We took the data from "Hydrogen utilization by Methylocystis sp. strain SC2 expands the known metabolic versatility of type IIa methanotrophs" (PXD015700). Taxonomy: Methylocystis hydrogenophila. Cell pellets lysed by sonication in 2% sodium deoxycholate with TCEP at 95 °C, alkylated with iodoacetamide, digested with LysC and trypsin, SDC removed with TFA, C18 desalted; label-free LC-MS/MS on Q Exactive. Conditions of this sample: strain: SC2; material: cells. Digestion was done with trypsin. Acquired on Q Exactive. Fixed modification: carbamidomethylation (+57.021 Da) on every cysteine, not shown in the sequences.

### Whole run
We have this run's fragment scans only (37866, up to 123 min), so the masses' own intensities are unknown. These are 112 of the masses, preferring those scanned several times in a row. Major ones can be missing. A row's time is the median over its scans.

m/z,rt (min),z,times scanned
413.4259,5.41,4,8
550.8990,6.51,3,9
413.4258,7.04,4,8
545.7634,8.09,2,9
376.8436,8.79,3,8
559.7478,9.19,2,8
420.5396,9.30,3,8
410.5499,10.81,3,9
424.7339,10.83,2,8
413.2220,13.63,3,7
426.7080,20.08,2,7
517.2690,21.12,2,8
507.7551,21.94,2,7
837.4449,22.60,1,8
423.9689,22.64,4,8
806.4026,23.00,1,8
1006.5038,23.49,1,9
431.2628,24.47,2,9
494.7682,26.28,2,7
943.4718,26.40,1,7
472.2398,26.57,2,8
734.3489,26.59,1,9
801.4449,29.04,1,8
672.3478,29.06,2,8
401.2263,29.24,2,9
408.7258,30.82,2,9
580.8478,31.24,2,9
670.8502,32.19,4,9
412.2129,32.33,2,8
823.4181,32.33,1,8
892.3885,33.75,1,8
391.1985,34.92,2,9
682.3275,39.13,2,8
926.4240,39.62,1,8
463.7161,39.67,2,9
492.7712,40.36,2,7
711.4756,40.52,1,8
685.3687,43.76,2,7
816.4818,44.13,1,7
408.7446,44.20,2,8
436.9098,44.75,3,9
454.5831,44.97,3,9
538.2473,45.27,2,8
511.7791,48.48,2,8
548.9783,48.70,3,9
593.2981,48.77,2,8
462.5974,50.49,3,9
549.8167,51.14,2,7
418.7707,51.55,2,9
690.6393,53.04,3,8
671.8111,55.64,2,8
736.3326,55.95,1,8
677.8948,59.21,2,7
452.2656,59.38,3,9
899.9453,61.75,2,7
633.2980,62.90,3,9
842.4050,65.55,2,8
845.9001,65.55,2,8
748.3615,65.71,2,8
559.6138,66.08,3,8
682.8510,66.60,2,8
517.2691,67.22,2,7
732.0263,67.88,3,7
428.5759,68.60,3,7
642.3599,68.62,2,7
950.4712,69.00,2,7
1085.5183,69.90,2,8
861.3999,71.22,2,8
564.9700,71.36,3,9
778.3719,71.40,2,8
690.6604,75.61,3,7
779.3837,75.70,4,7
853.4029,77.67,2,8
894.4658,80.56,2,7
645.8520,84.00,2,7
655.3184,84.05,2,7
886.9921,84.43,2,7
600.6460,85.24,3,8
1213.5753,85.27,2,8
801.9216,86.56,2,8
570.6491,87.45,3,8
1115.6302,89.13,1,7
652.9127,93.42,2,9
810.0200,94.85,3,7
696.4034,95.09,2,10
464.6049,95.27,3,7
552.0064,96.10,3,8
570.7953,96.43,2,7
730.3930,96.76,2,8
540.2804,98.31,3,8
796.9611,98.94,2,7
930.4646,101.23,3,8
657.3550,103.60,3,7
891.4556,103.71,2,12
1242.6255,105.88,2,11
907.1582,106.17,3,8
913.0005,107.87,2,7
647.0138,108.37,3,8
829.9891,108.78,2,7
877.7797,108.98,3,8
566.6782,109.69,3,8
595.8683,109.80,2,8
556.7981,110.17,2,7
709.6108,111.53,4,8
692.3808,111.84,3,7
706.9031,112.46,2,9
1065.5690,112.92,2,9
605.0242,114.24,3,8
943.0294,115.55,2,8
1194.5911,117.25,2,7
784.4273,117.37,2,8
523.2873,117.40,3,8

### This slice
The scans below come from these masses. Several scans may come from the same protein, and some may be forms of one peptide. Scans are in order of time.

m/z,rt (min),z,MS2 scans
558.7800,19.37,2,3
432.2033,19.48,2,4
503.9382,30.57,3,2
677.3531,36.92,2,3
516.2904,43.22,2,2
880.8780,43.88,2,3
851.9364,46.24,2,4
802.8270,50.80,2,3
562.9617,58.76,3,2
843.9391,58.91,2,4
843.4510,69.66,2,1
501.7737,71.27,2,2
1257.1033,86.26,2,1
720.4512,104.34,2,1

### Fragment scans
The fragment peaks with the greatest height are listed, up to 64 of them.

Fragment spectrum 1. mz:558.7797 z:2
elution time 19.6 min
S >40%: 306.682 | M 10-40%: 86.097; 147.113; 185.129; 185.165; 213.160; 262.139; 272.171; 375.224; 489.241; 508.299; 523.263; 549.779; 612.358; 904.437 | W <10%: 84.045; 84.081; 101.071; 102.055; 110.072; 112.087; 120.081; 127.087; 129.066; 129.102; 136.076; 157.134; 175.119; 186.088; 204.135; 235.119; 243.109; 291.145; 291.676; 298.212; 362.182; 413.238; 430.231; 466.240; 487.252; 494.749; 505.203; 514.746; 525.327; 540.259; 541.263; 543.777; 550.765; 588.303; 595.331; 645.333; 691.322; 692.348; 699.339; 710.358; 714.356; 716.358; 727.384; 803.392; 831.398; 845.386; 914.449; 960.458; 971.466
Best candidate: AGGGFDSPRPR
Posterior probability: 0.99
Also possible: nothing close
From: Cold shock domain-containing protein (EHO51_06875, A0A3G8M434, Methylocystis rosea)
Interpreted peaks:
* 175.119 = y_1
* 272.171 = y_2
* 525.327 = y_4
* 612.358 = y_5
* 306.682 = y_5(2+)
* 727.384 = y_6
* 466.240 = y_8(2+)
* 494.749 = y_9(2+)
* 523.263 = y_10(2+)
* 129.066 = b_2
* 186.088 = b_3
* 243.109 = b_4
* 505.203 = b_6
* 845.386 = b_9
* 508.299 = y_4-NH3
* 595.331 = y_5-NH3
* 710.358 = y_6-NH3
* 914.449 = y_8-NH3
* 971.466 = y_9-NH3
* 514.746 = y_10-NH3(2+)
* 101.071 = a_2
* 549.779 = p-H2O(2+)
* 112.087 = imm R-NH3
* 120.081 = imm F

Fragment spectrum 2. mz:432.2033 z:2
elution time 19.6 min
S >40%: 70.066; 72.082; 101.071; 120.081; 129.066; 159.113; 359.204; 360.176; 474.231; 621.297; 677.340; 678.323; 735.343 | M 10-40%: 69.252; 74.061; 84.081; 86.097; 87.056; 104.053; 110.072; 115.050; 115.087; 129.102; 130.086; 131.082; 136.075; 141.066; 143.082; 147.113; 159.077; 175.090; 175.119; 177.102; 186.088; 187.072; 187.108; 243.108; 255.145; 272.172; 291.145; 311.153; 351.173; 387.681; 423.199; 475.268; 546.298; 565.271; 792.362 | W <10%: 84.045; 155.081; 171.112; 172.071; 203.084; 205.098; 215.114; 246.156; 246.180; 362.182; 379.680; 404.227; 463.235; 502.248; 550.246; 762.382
Relative to scan 1, the neutral mass is about 253.15 Da lighter. Shared peaks include that scan's b_2, b_3, b_4, y_1 and y_2. Shifted by that mass: scan 1's y_5 to 359.204 (y_3 here), y_6 to 474.231 (y_4 here).
Best candidate: AGGGFDSPR
Posterior probability: 0.99
Also possible: nothing close
From: Cold shock domain-containing protein (EHO51_06875, A0A3G8M434, Methylocystis rosea)
Interpreted peaks:
* 175.119 = y_1
* 272.172 = y_2
* 359.204 = y_3
* 474.231 = y_4
* 621.297 = y_5
* 311.153 = y_5(2+)
* 678.323 = y_6
* 735.343 = y_7
* 792.362 = y_8
* 129.066 = b_2
* 186.088 = b_3
* 243.108 = b_4
* 255.145 = y_2-NH3
* 387.681 = y_8-H2O(2+)
* 101.071 = a_2
* 215.114 = a_4
* 423.199 = p-H2O(2+)
* 87.056 = internal-GG-CO
* 115.050 = internal-GG
* 172.071 = internal-GGG
* 177.102 = internal-GF-CO
* 205.098 = internal-GF
* 70.066 = imm P
* 120.081 = imm F

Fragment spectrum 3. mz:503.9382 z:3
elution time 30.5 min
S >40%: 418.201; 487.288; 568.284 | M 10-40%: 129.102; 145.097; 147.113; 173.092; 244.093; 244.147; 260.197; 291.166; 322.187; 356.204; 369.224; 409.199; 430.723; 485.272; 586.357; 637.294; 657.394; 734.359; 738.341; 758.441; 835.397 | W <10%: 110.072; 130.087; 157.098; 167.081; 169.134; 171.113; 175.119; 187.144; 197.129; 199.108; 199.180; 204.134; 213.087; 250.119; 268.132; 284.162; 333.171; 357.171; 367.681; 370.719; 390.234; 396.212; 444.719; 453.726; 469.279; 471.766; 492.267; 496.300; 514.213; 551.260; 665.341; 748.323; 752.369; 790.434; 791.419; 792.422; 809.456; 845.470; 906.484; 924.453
Best candidate: unassigned

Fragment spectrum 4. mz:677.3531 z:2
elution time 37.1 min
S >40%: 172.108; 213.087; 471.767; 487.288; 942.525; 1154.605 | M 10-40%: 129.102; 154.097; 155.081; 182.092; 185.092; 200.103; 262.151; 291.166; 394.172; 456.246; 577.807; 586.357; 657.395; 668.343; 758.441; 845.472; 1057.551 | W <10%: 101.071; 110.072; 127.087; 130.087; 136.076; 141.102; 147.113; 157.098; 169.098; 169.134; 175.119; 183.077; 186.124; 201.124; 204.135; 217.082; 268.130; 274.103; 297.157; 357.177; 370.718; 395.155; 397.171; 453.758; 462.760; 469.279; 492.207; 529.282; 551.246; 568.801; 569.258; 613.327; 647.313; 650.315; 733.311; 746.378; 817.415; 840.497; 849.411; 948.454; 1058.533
Best candidate: QAPDPSTAVP[+15.9949]VAGK
Posterior probability: 0.30
Also possible: nothing close
From: Cold shock domain-containing protein (EHO51_06875, A0A3G8M434, Methylocystis rosea), if the peptide is right
Interpreted peaks:
* 147.113 = y_1
* 204.135 = y_2
* 487.288 = y_5
* 586.357 = y_6
* 657.395 = y_7
* 758.441 = y_8
* 845.472 = y_9
* 942.525 = y_10
* 471.767 = y_10(2+)
* 1057.551 = y_11
* 529.282 = y_11(2+)
* 1154.605 = y_12
* 577.807 = y_12(2+)
* 613.327 = y_13(2+)
* 200.103 = b_2
* 297.157 = b_3
* 129.102 = y_1-H2O
* 130.087 = y_1-NH3
* 186.124 = y_2-H2O
* 370.718 = y_8-H2O(2+)
* 462.760 = y_10-H2O(2+)
* 568.801 = y_12-H2O(2+)
* 182.092 = b_2-H2O
* 183.077 = b_2-NH3
* 394.172 = b_4-H2O
* 395.155 = b_4-NH3
* 492.207 = b_5-NH3
* 849.411 = b_9-H2O
* 101.071 = a_1
* 172.108 = a_2
* 668.343 = p-H2O(2+)
* 141.102 = internal-AP-CO
* 157.098 = internal-PS-CO
* 169.098 = internal-AP
* 185.092 = internal-PS
* 213.087 = internal-PD
* 357.177 = internal-PSTA
* 397.171 = internal-PDPS
* 456.246 = internal-PSTAV
* 569.258 = internal-PDPSTA

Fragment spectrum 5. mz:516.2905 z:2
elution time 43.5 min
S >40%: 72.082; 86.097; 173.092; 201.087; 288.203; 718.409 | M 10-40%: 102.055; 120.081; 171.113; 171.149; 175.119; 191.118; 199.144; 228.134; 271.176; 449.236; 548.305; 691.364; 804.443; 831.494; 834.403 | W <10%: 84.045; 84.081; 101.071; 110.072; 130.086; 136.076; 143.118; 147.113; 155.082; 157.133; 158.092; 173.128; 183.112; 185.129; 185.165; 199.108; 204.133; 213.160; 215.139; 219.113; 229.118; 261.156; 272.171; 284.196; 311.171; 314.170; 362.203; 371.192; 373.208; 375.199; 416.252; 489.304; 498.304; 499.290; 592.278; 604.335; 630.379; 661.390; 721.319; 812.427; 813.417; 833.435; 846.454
Best candidate: GAVLSDVGSVK
Posterior probability: 0.99
Also possible: nothing close
From: prephenate dehydrogenase (EHO51_09315, A0A3G8M4N3, Methylocystis rosea)
Interpreted peaks:
* 147.113 = y_1
* 489.304 = y_5
* 604.335 = y_6
* 691.364 = y_7
* 804.443 = y_8
* 228.134 = b_3
* 130.086 = y_1-NH3
* 373.208 = y_4-NH3
* 101.071 = a_2
* 284.196 = internal-AVL
* 72.082 = imm V
* 84.081 = imm K-NH3
* 86.097 = imm L/I

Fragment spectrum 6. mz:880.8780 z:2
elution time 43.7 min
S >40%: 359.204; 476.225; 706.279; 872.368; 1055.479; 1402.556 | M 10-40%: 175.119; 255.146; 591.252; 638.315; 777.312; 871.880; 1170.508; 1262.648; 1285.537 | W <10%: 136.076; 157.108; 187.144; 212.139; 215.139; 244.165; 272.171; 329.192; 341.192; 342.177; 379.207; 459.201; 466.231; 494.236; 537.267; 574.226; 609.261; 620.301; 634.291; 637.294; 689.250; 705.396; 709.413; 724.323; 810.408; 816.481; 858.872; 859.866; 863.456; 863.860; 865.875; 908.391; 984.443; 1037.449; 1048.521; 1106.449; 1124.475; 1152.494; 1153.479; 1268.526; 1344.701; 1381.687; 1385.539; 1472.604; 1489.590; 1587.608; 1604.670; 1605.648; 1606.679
Best candidate: RGFDDDAPYSYDSPR
Posterior probability: 0.99
Also possible: nothing close
From: Cold shock domain-containing protein (EHO51_06875, A0A3G8M434, Methylocystis rosea)
Interpreted peaks:
* 175.119 = y_1
* 272.171 = y_2
* 359.204 = y_3
* 637.294 = y_5
* 724.323 = y_6
* 984.443 = y_8
* 1055.479 = y_9
* 1170.508 = y_10
* 1285.537 = y_11
* 476.225 = b_4
* 591.252 = b_5
* 706.279 = b_6
* 777.312 = b_7
* 1124.475 = b_10
* 1402.556 = b_12
* 1489.590 = b_13
* 157.108 = y_1-H2O
* 255.146 = y_2-NH3
* 341.192 = y_3-H2O
* 342.177 = y_3-NH3
* 1152.494 = y_10-H2O
* 1153.479 = y_10-NH3
* 459.201 = b_4-NH3
* 574.226 = b_5-NH3
* 689.250 = b_6-NH3
* 1106.449 = b_10-H2O
* 1385.539 = b_12-NH3
* 871.880 = p-H2O(2+)
* 872.368 = p-NH3(2+)
* 136.076 = imm Y

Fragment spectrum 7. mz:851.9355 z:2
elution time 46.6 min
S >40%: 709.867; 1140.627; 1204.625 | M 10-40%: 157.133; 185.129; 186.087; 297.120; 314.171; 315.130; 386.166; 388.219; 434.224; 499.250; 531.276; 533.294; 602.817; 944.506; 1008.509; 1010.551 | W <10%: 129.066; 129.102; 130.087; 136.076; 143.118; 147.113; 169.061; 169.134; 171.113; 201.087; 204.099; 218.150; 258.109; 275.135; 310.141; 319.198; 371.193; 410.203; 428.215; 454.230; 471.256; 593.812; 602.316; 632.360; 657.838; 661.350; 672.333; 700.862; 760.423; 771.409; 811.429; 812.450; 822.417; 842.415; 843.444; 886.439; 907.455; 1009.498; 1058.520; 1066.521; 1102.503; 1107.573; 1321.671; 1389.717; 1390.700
Best candidate: LAEGQPVTM[+15.9949]QVVDTAK
Posterior probability: 0.99
Also possible: nothing close
From: Cold shock domain-containing protein (EHO51_06875, A0A3G8M434, Methylocystis rosea)
Interpreted peaks:
* 147.113 = y_1
* 218.150 = y_2
* 319.198 = y_3
* 434.224 = y_4
* 533.294 = y_5
* 632.360 = y_6
* 760.423 = y_7
* 907.455 = y_8
* 454.230 = y_8(2+)
* 1008.509 = y_9
* 1107.573 = y_10
* 1204.625 = y_11
* 602.817 = y_11(2+)
* 1389.717 = y_13
* 185.129 = b_2
* 314.171 = b_3
* 371.193 = b_4
* 499.250 = b_5
* 129.102 = y_1-H2O
* 130.087 = y_1-NH3
* 944.506 = y_9-CH4SO
* 1140.627 = y_11-CH4SO
* 593.812 = y_11-H2O(2+)
* 657.838 = y_12-H2O(2+)
* 157.133 = a_2
* 471.256 = a_5
* 186.087 = internal-GQ
* 201.087 = internal-AE
* 258.109 = internal-AEG
* 297.120 = internal-EGQ-H2O
* 315.130 = internal-EGQ
* 386.166 = internal-AEGQ

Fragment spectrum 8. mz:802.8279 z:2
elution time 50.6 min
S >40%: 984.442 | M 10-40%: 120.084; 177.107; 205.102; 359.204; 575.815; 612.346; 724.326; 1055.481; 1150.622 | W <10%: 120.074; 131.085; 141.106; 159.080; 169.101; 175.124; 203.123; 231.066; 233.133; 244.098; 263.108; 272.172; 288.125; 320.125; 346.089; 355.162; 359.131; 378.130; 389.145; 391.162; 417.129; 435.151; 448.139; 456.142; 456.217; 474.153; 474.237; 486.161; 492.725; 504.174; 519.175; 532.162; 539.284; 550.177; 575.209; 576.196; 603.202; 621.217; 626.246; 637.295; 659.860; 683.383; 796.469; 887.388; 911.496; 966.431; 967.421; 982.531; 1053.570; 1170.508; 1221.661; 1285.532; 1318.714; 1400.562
Against scan 6, the neutral mass is about 156.10 Da lighter. The peaks in common include scan 6's y_2, y_3, y_5, y_6, y_8, y_9, y_10 and y_11. Shifted by that mass: that scan's b_4 to 320.125 (b_3 here), b_5 to 435.151 (b_4 here), b_6 to 550.177 (b_5 here), b_7 to 621.217 (b_6 here).
Best candidate: GFDDDAPYSYDSPR
Posterior probability: 0.99
Also possible: nothing close
From: Cold shock domain-containing protein (EHO51_06875, A0A3G8M434, Methylocystis rosea)
Interpreted peaks:
* 272.172 = y_2
* 359.204 = y_3
* 637.295 = y_5
* 724.326 = y_6
* 887.388 = y_7
* 984.442 = y_8
* 492.725 = y_8(2+)
* 1055.481 = y_9
* 1170.508 = y_10
* 1285.532 = y_11
* 1400.562 = y_12
* 320.125 = b_3
* 435.151 = b_4
* 550.177 = b_5
* 621.217 = b_6
* 456.217 = y_4-H2O
* 966.431 = y_8-H2O
* 967.421 = y_8-NH3
* 532.162 = b_5-H2O
* 603.202 = b_6-H2O
* 346.089 = internal-DDD
* 378.130 = internal-FDD
* 626.246 = internal-PYSYD

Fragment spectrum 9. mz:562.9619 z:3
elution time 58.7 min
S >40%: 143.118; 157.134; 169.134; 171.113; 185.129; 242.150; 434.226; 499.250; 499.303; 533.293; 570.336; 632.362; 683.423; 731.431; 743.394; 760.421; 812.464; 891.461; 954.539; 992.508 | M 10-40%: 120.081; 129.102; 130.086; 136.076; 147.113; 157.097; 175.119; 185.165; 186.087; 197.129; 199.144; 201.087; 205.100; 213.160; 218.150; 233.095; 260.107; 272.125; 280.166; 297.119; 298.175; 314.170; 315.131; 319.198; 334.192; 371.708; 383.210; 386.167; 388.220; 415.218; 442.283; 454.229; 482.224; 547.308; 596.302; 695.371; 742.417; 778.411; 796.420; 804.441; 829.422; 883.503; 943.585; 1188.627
Compared with scan 7, the neutral mass is about 15.99 Da lighter. Recurring here: that scan's b_5, y_1, y_2, y_3, y_4, y_5, y_6 and y_7. Moved by the same mass: scan 7's y_8 to 891.461, y_9 to 992.508, y_11 to 1188.627.
Best candidate: LAEGQPVTMQVVDTAK
Posterior probability: 0.99
Also possible: nothing close
From: Cold shock domain-containing protein (EHO51_06875, A0A3G8M434, Methylocystis rosea)
Interpreted peaks:
* 147.113 = y_1
* 218.150 = y_2
* 319.198 = y_3
* 434.226 = y_4
* 533.293 = y_5
* 632.362 = y_6
* 760.421 = y_7
* 891.461 = y_8
* 992.508 = y_9
* 1188.627 = y_11
* 185.129 = b_2
* 314.170 = b_3
* 499.250 = b_5
* 596.302 = b_6
* 695.371 = b_7
* 796.420 = b_8
* 129.102 = y_1-H2O
* 130.086 = y_1-NH3
* 742.417 = y_7-H2O
* 743.394 = y_7-NH3
* 371.708 = y_7-H2O(2+)
* 482.224 = b_5-NH3
* 778.411 = b_8-H2O
* 157.134 = a_2
* 169.134 = internal-PV-CO
* 186.087 = internal-GQ
* 197.129 = internal-PV
* 199.144 = internal-VV
* 201.087 = internal-AE
* 205.100 = internal-TM-CO
* 233.095 = internal-TM
* 260.107 = internal-MQ
* 280.166 = internal-PVT-H2O
* 297.119 = internal-EGQ-H2O
* 298.175 = internal-PVT
* 315.131 = internal-EGQ
* 386.167 = internal-AEGQ
* 415.218 = internal-VVDT
Another precursor seems to contribute: AVAAELAGPLGR, 2+, precursor 562.82. Ions: b_2 171.113, y_1 175.119, b_3 242.150, y_5 499.303, y_6 570.336, y_7 683.423, y_8 812.464, y_9 883.503, y_10 954.539

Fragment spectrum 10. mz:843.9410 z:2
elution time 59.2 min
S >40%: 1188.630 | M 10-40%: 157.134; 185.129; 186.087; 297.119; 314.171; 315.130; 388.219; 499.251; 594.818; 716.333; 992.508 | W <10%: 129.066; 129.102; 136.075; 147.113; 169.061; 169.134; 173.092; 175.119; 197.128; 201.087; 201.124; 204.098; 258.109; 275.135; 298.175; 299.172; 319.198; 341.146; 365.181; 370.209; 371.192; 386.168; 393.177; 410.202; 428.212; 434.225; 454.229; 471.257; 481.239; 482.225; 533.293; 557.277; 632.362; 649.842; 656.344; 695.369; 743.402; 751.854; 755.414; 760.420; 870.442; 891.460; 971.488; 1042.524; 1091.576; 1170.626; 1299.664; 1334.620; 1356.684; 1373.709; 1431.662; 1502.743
The same neutral mass as scan 9, at another charge. Shared peaks include scan 9's y_3, y_4, y_5, y_6, y_7, y_8, y_9 and y_11.
Best candidate: LAEGQPVTMQVVDTAK
Posterior probability: 0.99
Also possible: nothing close
From: Cold shock domain-containing protein (EHO51_06875, A0A3G8M434, Methylocystis rosea)
Interpreted peaks:
* 147.113 = y_1
* 319.198 = y_3
* 434.225 = y_4
* 533.293 = y_5
* 632.362 = y_6
* 760.420 = y_7
* 891.460 = y_8
* 992.508 = y_9
* 1091.576 = y_10
* 1188.630 = y_11
* 594.818 = y_11(2+)
* 1373.709 = y_13
* 1502.743 = y_14
* 185.129 = b_2
* 314.171 = b_3
* 371.192 = b_4
* 499.251 = b_5
* 695.369 = b_7
* 129.102 = y_1-H2O
* 201.124 = y_2-NH3
* 1170.626 = y_11-H2O
* 1299.664 = y_12-NH3
* 649.842 = y_12-H2O(2+)
* 1356.684 = y_13-NH3
* 481.239 = b_5-H2O
* 482.225 = b_5-NH3
* 157.134 = a_2
* 471.257 = a_5
* 169.134 = internal-PV-CO
* 173.092 = internal-TA
* 186.087 = internal-GQ
* 197.128 = internal-PV
* 201.087 = internal-AE
* 258.109 = internal-AEG
* 297.119 = internal-EGQ-H2O
* 298.175 = internal-PVT
* 315.130 = internal-EGQ
* 386.168 = internal-AEGQ
* 557.277 = internal-PVTMQ
* 656.344 = internal-PVTMQV

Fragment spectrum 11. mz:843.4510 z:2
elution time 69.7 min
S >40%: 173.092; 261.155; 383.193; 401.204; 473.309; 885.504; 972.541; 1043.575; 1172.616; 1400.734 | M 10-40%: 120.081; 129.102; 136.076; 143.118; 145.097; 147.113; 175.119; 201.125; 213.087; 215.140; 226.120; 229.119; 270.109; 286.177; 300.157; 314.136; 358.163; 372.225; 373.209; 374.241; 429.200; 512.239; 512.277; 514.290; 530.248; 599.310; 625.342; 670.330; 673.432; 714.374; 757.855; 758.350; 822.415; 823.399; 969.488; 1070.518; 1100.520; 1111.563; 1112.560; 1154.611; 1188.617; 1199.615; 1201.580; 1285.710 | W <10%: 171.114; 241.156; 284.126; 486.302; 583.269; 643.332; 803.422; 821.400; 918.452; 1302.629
Best candidate: TAIDLEASPDTVVINK
Posterior probability: 0.99
Also possible: nothing close
From: histidine kinase (EHO51_06400, A0A3G8M9D2, Methylocystis rosea)
Interpreted peaks:
* 147.113 = y_1
* 261.155 = y_2
* 374.241 = y_3
* 473.309 = y_4
* 673.432 = y_6
* 885.504 = y_8
* 972.541 = y_9
* 1043.575 = y_10
* 1172.616 = y_11
* 1285.710 = y_12
* 1400.734 = y_13
* 173.092 = b_2
* 286.177 = b_3
* 401.204 = b_4
* 514.290 = b_5
* 643.332 = b_6
* 714.374 = b_7
* 129.102 = y_1-H2O
* 1154.611 = y_11-H2O
* 383.193 = b_4-H2O
* 145.097 = a_2
* 373.209 = a_4
* 201.125 = internal-TV
* 213.087 = internal-PD
* 229.119 = internal-ID
* 300.157 = internal-AID
* 314.136 = internal-PDT
* 358.163 = internal-DLE
* 429.200 = internal-DLEA

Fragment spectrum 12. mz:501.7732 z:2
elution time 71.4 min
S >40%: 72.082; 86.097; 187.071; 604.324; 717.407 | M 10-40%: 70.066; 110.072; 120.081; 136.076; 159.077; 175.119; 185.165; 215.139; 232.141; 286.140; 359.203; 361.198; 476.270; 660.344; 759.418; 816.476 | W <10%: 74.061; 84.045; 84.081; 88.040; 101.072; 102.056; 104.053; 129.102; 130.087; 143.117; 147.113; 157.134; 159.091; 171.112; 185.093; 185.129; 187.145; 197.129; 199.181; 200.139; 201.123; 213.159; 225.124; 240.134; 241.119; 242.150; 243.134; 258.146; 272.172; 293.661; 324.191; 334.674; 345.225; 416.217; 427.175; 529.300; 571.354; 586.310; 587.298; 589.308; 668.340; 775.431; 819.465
Best candidate: DAVLQMLGR
Posterior probability: 0.99
Also possible: nothing close
From: prephenate dehydrogenase (EHO51_09315, A0A3G8M4N3, Methylocystis rosea)
Interpreted peaks:
* 175.119 = y_1
* 232.141 = y_2
* 345.225 = y_3
* 476.270 = y_4
* 604.324 = y_5
* 717.407 = y_6
* 816.476 = y_7
* 187.071 = b_2
* 286.140 = b_3
* 587.298 = y_5-NH3
* 88.040 = a_1
* 159.077 = a_2
* 258.146 = a_3
* 143.117 = internal-AV-CO
* 171.112 = internal-AV
* 185.165 = internal-VL-CO
* 213.159 = internal-VL
* 242.150 = internal-LQ
* 72.082 = imm V
* 84.045 = imm Q-NH3
* 86.097 = imm L/I
* 101.072 = imm Q
* 104.053 = imm M

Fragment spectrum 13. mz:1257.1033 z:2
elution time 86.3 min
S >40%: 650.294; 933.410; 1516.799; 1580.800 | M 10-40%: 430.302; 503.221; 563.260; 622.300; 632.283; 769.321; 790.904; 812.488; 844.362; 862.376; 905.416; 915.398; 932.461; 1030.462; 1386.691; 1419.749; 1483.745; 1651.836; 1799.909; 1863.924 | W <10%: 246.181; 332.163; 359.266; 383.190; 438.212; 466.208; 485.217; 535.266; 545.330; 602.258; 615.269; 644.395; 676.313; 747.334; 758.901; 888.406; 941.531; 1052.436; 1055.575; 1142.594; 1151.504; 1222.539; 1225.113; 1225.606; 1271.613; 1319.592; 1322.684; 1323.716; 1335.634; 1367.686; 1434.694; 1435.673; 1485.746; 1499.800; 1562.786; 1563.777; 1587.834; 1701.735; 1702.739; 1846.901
Best candidate: SPFGGGFPDSPPPMSNEPAVDAIVK
Posterior probability: 0.99
Also possible: nothing close
From: Cold shock domain-containing protein (EHO51_06875, A0A3G8M434, Methylocystis rosea)
Interpreted peaks:
* 246.181 = y_2
* 359.266 = y_3
* 430.302 = y_4
* 545.330 = y_5
* 644.395 = y_6
* 812.488 = y_8
* 941.531 = y_9
* 1055.575 = y_10
* 1142.594 = y_11
* 1651.836 = y_16
* 1863.924 = y_18
* 932.461 = y_18(2+)
* 332.163 = b_3
* 503.221 = b_6
* 650.294 = b_7
* 862.376 = b_9
* 1701.735 = b_17
* 1846.901 = y_18-NH3
* 485.217 = b_6-H2O
* 632.283 = b_7-H2O
* 844.362 = b_9-H2O
* 1222.539 = b_13-H2O
* 622.300 = a_7
* 383.190 = internal-PAVD
* 563.260 = internal-PFGGGF

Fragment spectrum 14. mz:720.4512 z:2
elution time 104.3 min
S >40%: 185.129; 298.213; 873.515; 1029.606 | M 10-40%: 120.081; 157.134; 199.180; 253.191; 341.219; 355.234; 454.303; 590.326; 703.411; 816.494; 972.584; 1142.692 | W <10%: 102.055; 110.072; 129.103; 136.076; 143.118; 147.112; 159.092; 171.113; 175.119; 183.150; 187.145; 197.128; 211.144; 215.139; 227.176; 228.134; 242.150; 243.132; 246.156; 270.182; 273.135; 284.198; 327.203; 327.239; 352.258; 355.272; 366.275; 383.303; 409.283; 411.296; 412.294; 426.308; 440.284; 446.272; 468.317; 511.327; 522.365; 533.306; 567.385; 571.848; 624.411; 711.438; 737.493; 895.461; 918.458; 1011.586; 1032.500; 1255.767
Best candidate: LALIGVGLIGSSIAR
Posterior probability: 0.99
Also possible: nothing close
From: prephenate dehydrogenase (EHO51_09315, A0A3G8M4N3, Methylocystis rosea)
Interpreted peaks:
* 175.119 = y_1
* 246.156 = y_2
* 446.272 = y_4
* 533.306 = y_5
* 590.326 = y_6
* 703.411 = y_7
* 816.494 = y_8
* 873.515 = y_9
* 972.584 = y_10
* 1029.606 = y_11
* 1142.692 = y_12
* 571.848 = y_12(2+)
* 1255.767 = y_13
* 185.129 = b_2
* 298.213 = b_3
* 411.296 = b_4
* 468.317 = b_5
* 567.385 = b_6
* 624.411 = b_7
* 737.493 = b_8
* 1011.586 = y_11-H2O
* 157.134 = a_2
* 383.303 = a_4
* 143.118 = internal-IG-CO
* 171.113 = internal-IG
* 199.180 = internal-LI-CO
* 227.176 = internal-LI
* 270.182 = internal-IGV
* 284.198 = internal-LIG
* 327.203 = internal-IGVG
* 341.219 = internal-GLIG
* 355.234 = internal-ALIG

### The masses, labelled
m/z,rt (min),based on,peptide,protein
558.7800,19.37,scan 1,AGGGFDSPRPR,Cold shock domain-containing protein (A0A3G8M434)
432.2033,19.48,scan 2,AGGGFDSPR,Cold shock domain-containing protein (A0A3G8M434)
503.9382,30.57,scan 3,unlabelled,-
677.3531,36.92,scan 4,QAPDPSTAVP[+15.9949]VAGK (only a guess),"Cold shock domain-containing protein (A0A3G8M434), if the peptide is right"
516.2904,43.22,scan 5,GAVLSDVGSVK,prephenate dehydrogenase (A0A3G8M4N3)
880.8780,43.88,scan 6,RGFDDDAPYSYDSPR,Cold shock domain-containing protein (A0A3G8M434)
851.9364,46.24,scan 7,LAEGQPVTM[+15.9949]QVVDTAK,Cold shock domain-containing protein (A0A3G8M434)
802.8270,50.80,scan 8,GFDDDAPYSYDSPR,Cold shock domain-containing protein (A0A3G8M434)
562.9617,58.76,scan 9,LAEGQPVTMQVVDTAK,Cold shock domain-containing protein (A0A3G8M434)
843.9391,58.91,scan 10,LAEGQPVTMQVVDTAK,Cold shock domain-containing protein (A0A3G8M434)
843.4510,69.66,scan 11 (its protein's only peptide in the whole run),TAIDLEASPDTVVINK,histidine kinase (A0A3G8M9D2) (rests on one peptide)
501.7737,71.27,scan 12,DAVLQMLGR,prephenate dehydrogenase (A0A3G8M4N3)
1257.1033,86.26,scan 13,SPFGGGFPDSPPPMSNEPAVDAIVK,Cold shock domain-containing protein (A0A3G8M434)
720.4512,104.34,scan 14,LALIGVGLIGSSIAR,prephenate dehydrogenase (A0A3G8M4N3)

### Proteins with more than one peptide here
- Scans 1, 2, 6, 7, 8, 9, 10 and 13: 6 peptides of Cold shock domain-containing protein (EHO51_06875, A0A3G8M434, Methylocystis rosea). These scans cover residues 13-27, 34-58, 134-144 and 196-211 of its 221 residues. Scan 4 may belong here too.
- Scans 5, 12 and 14: 3 peptides of prephenate dehydrogenase (EHO51_09315, A0A3G8M4N3, Methylocystis rosea). These scans cover residues 9-23, 93-103 and 246-254 of its 307 residues.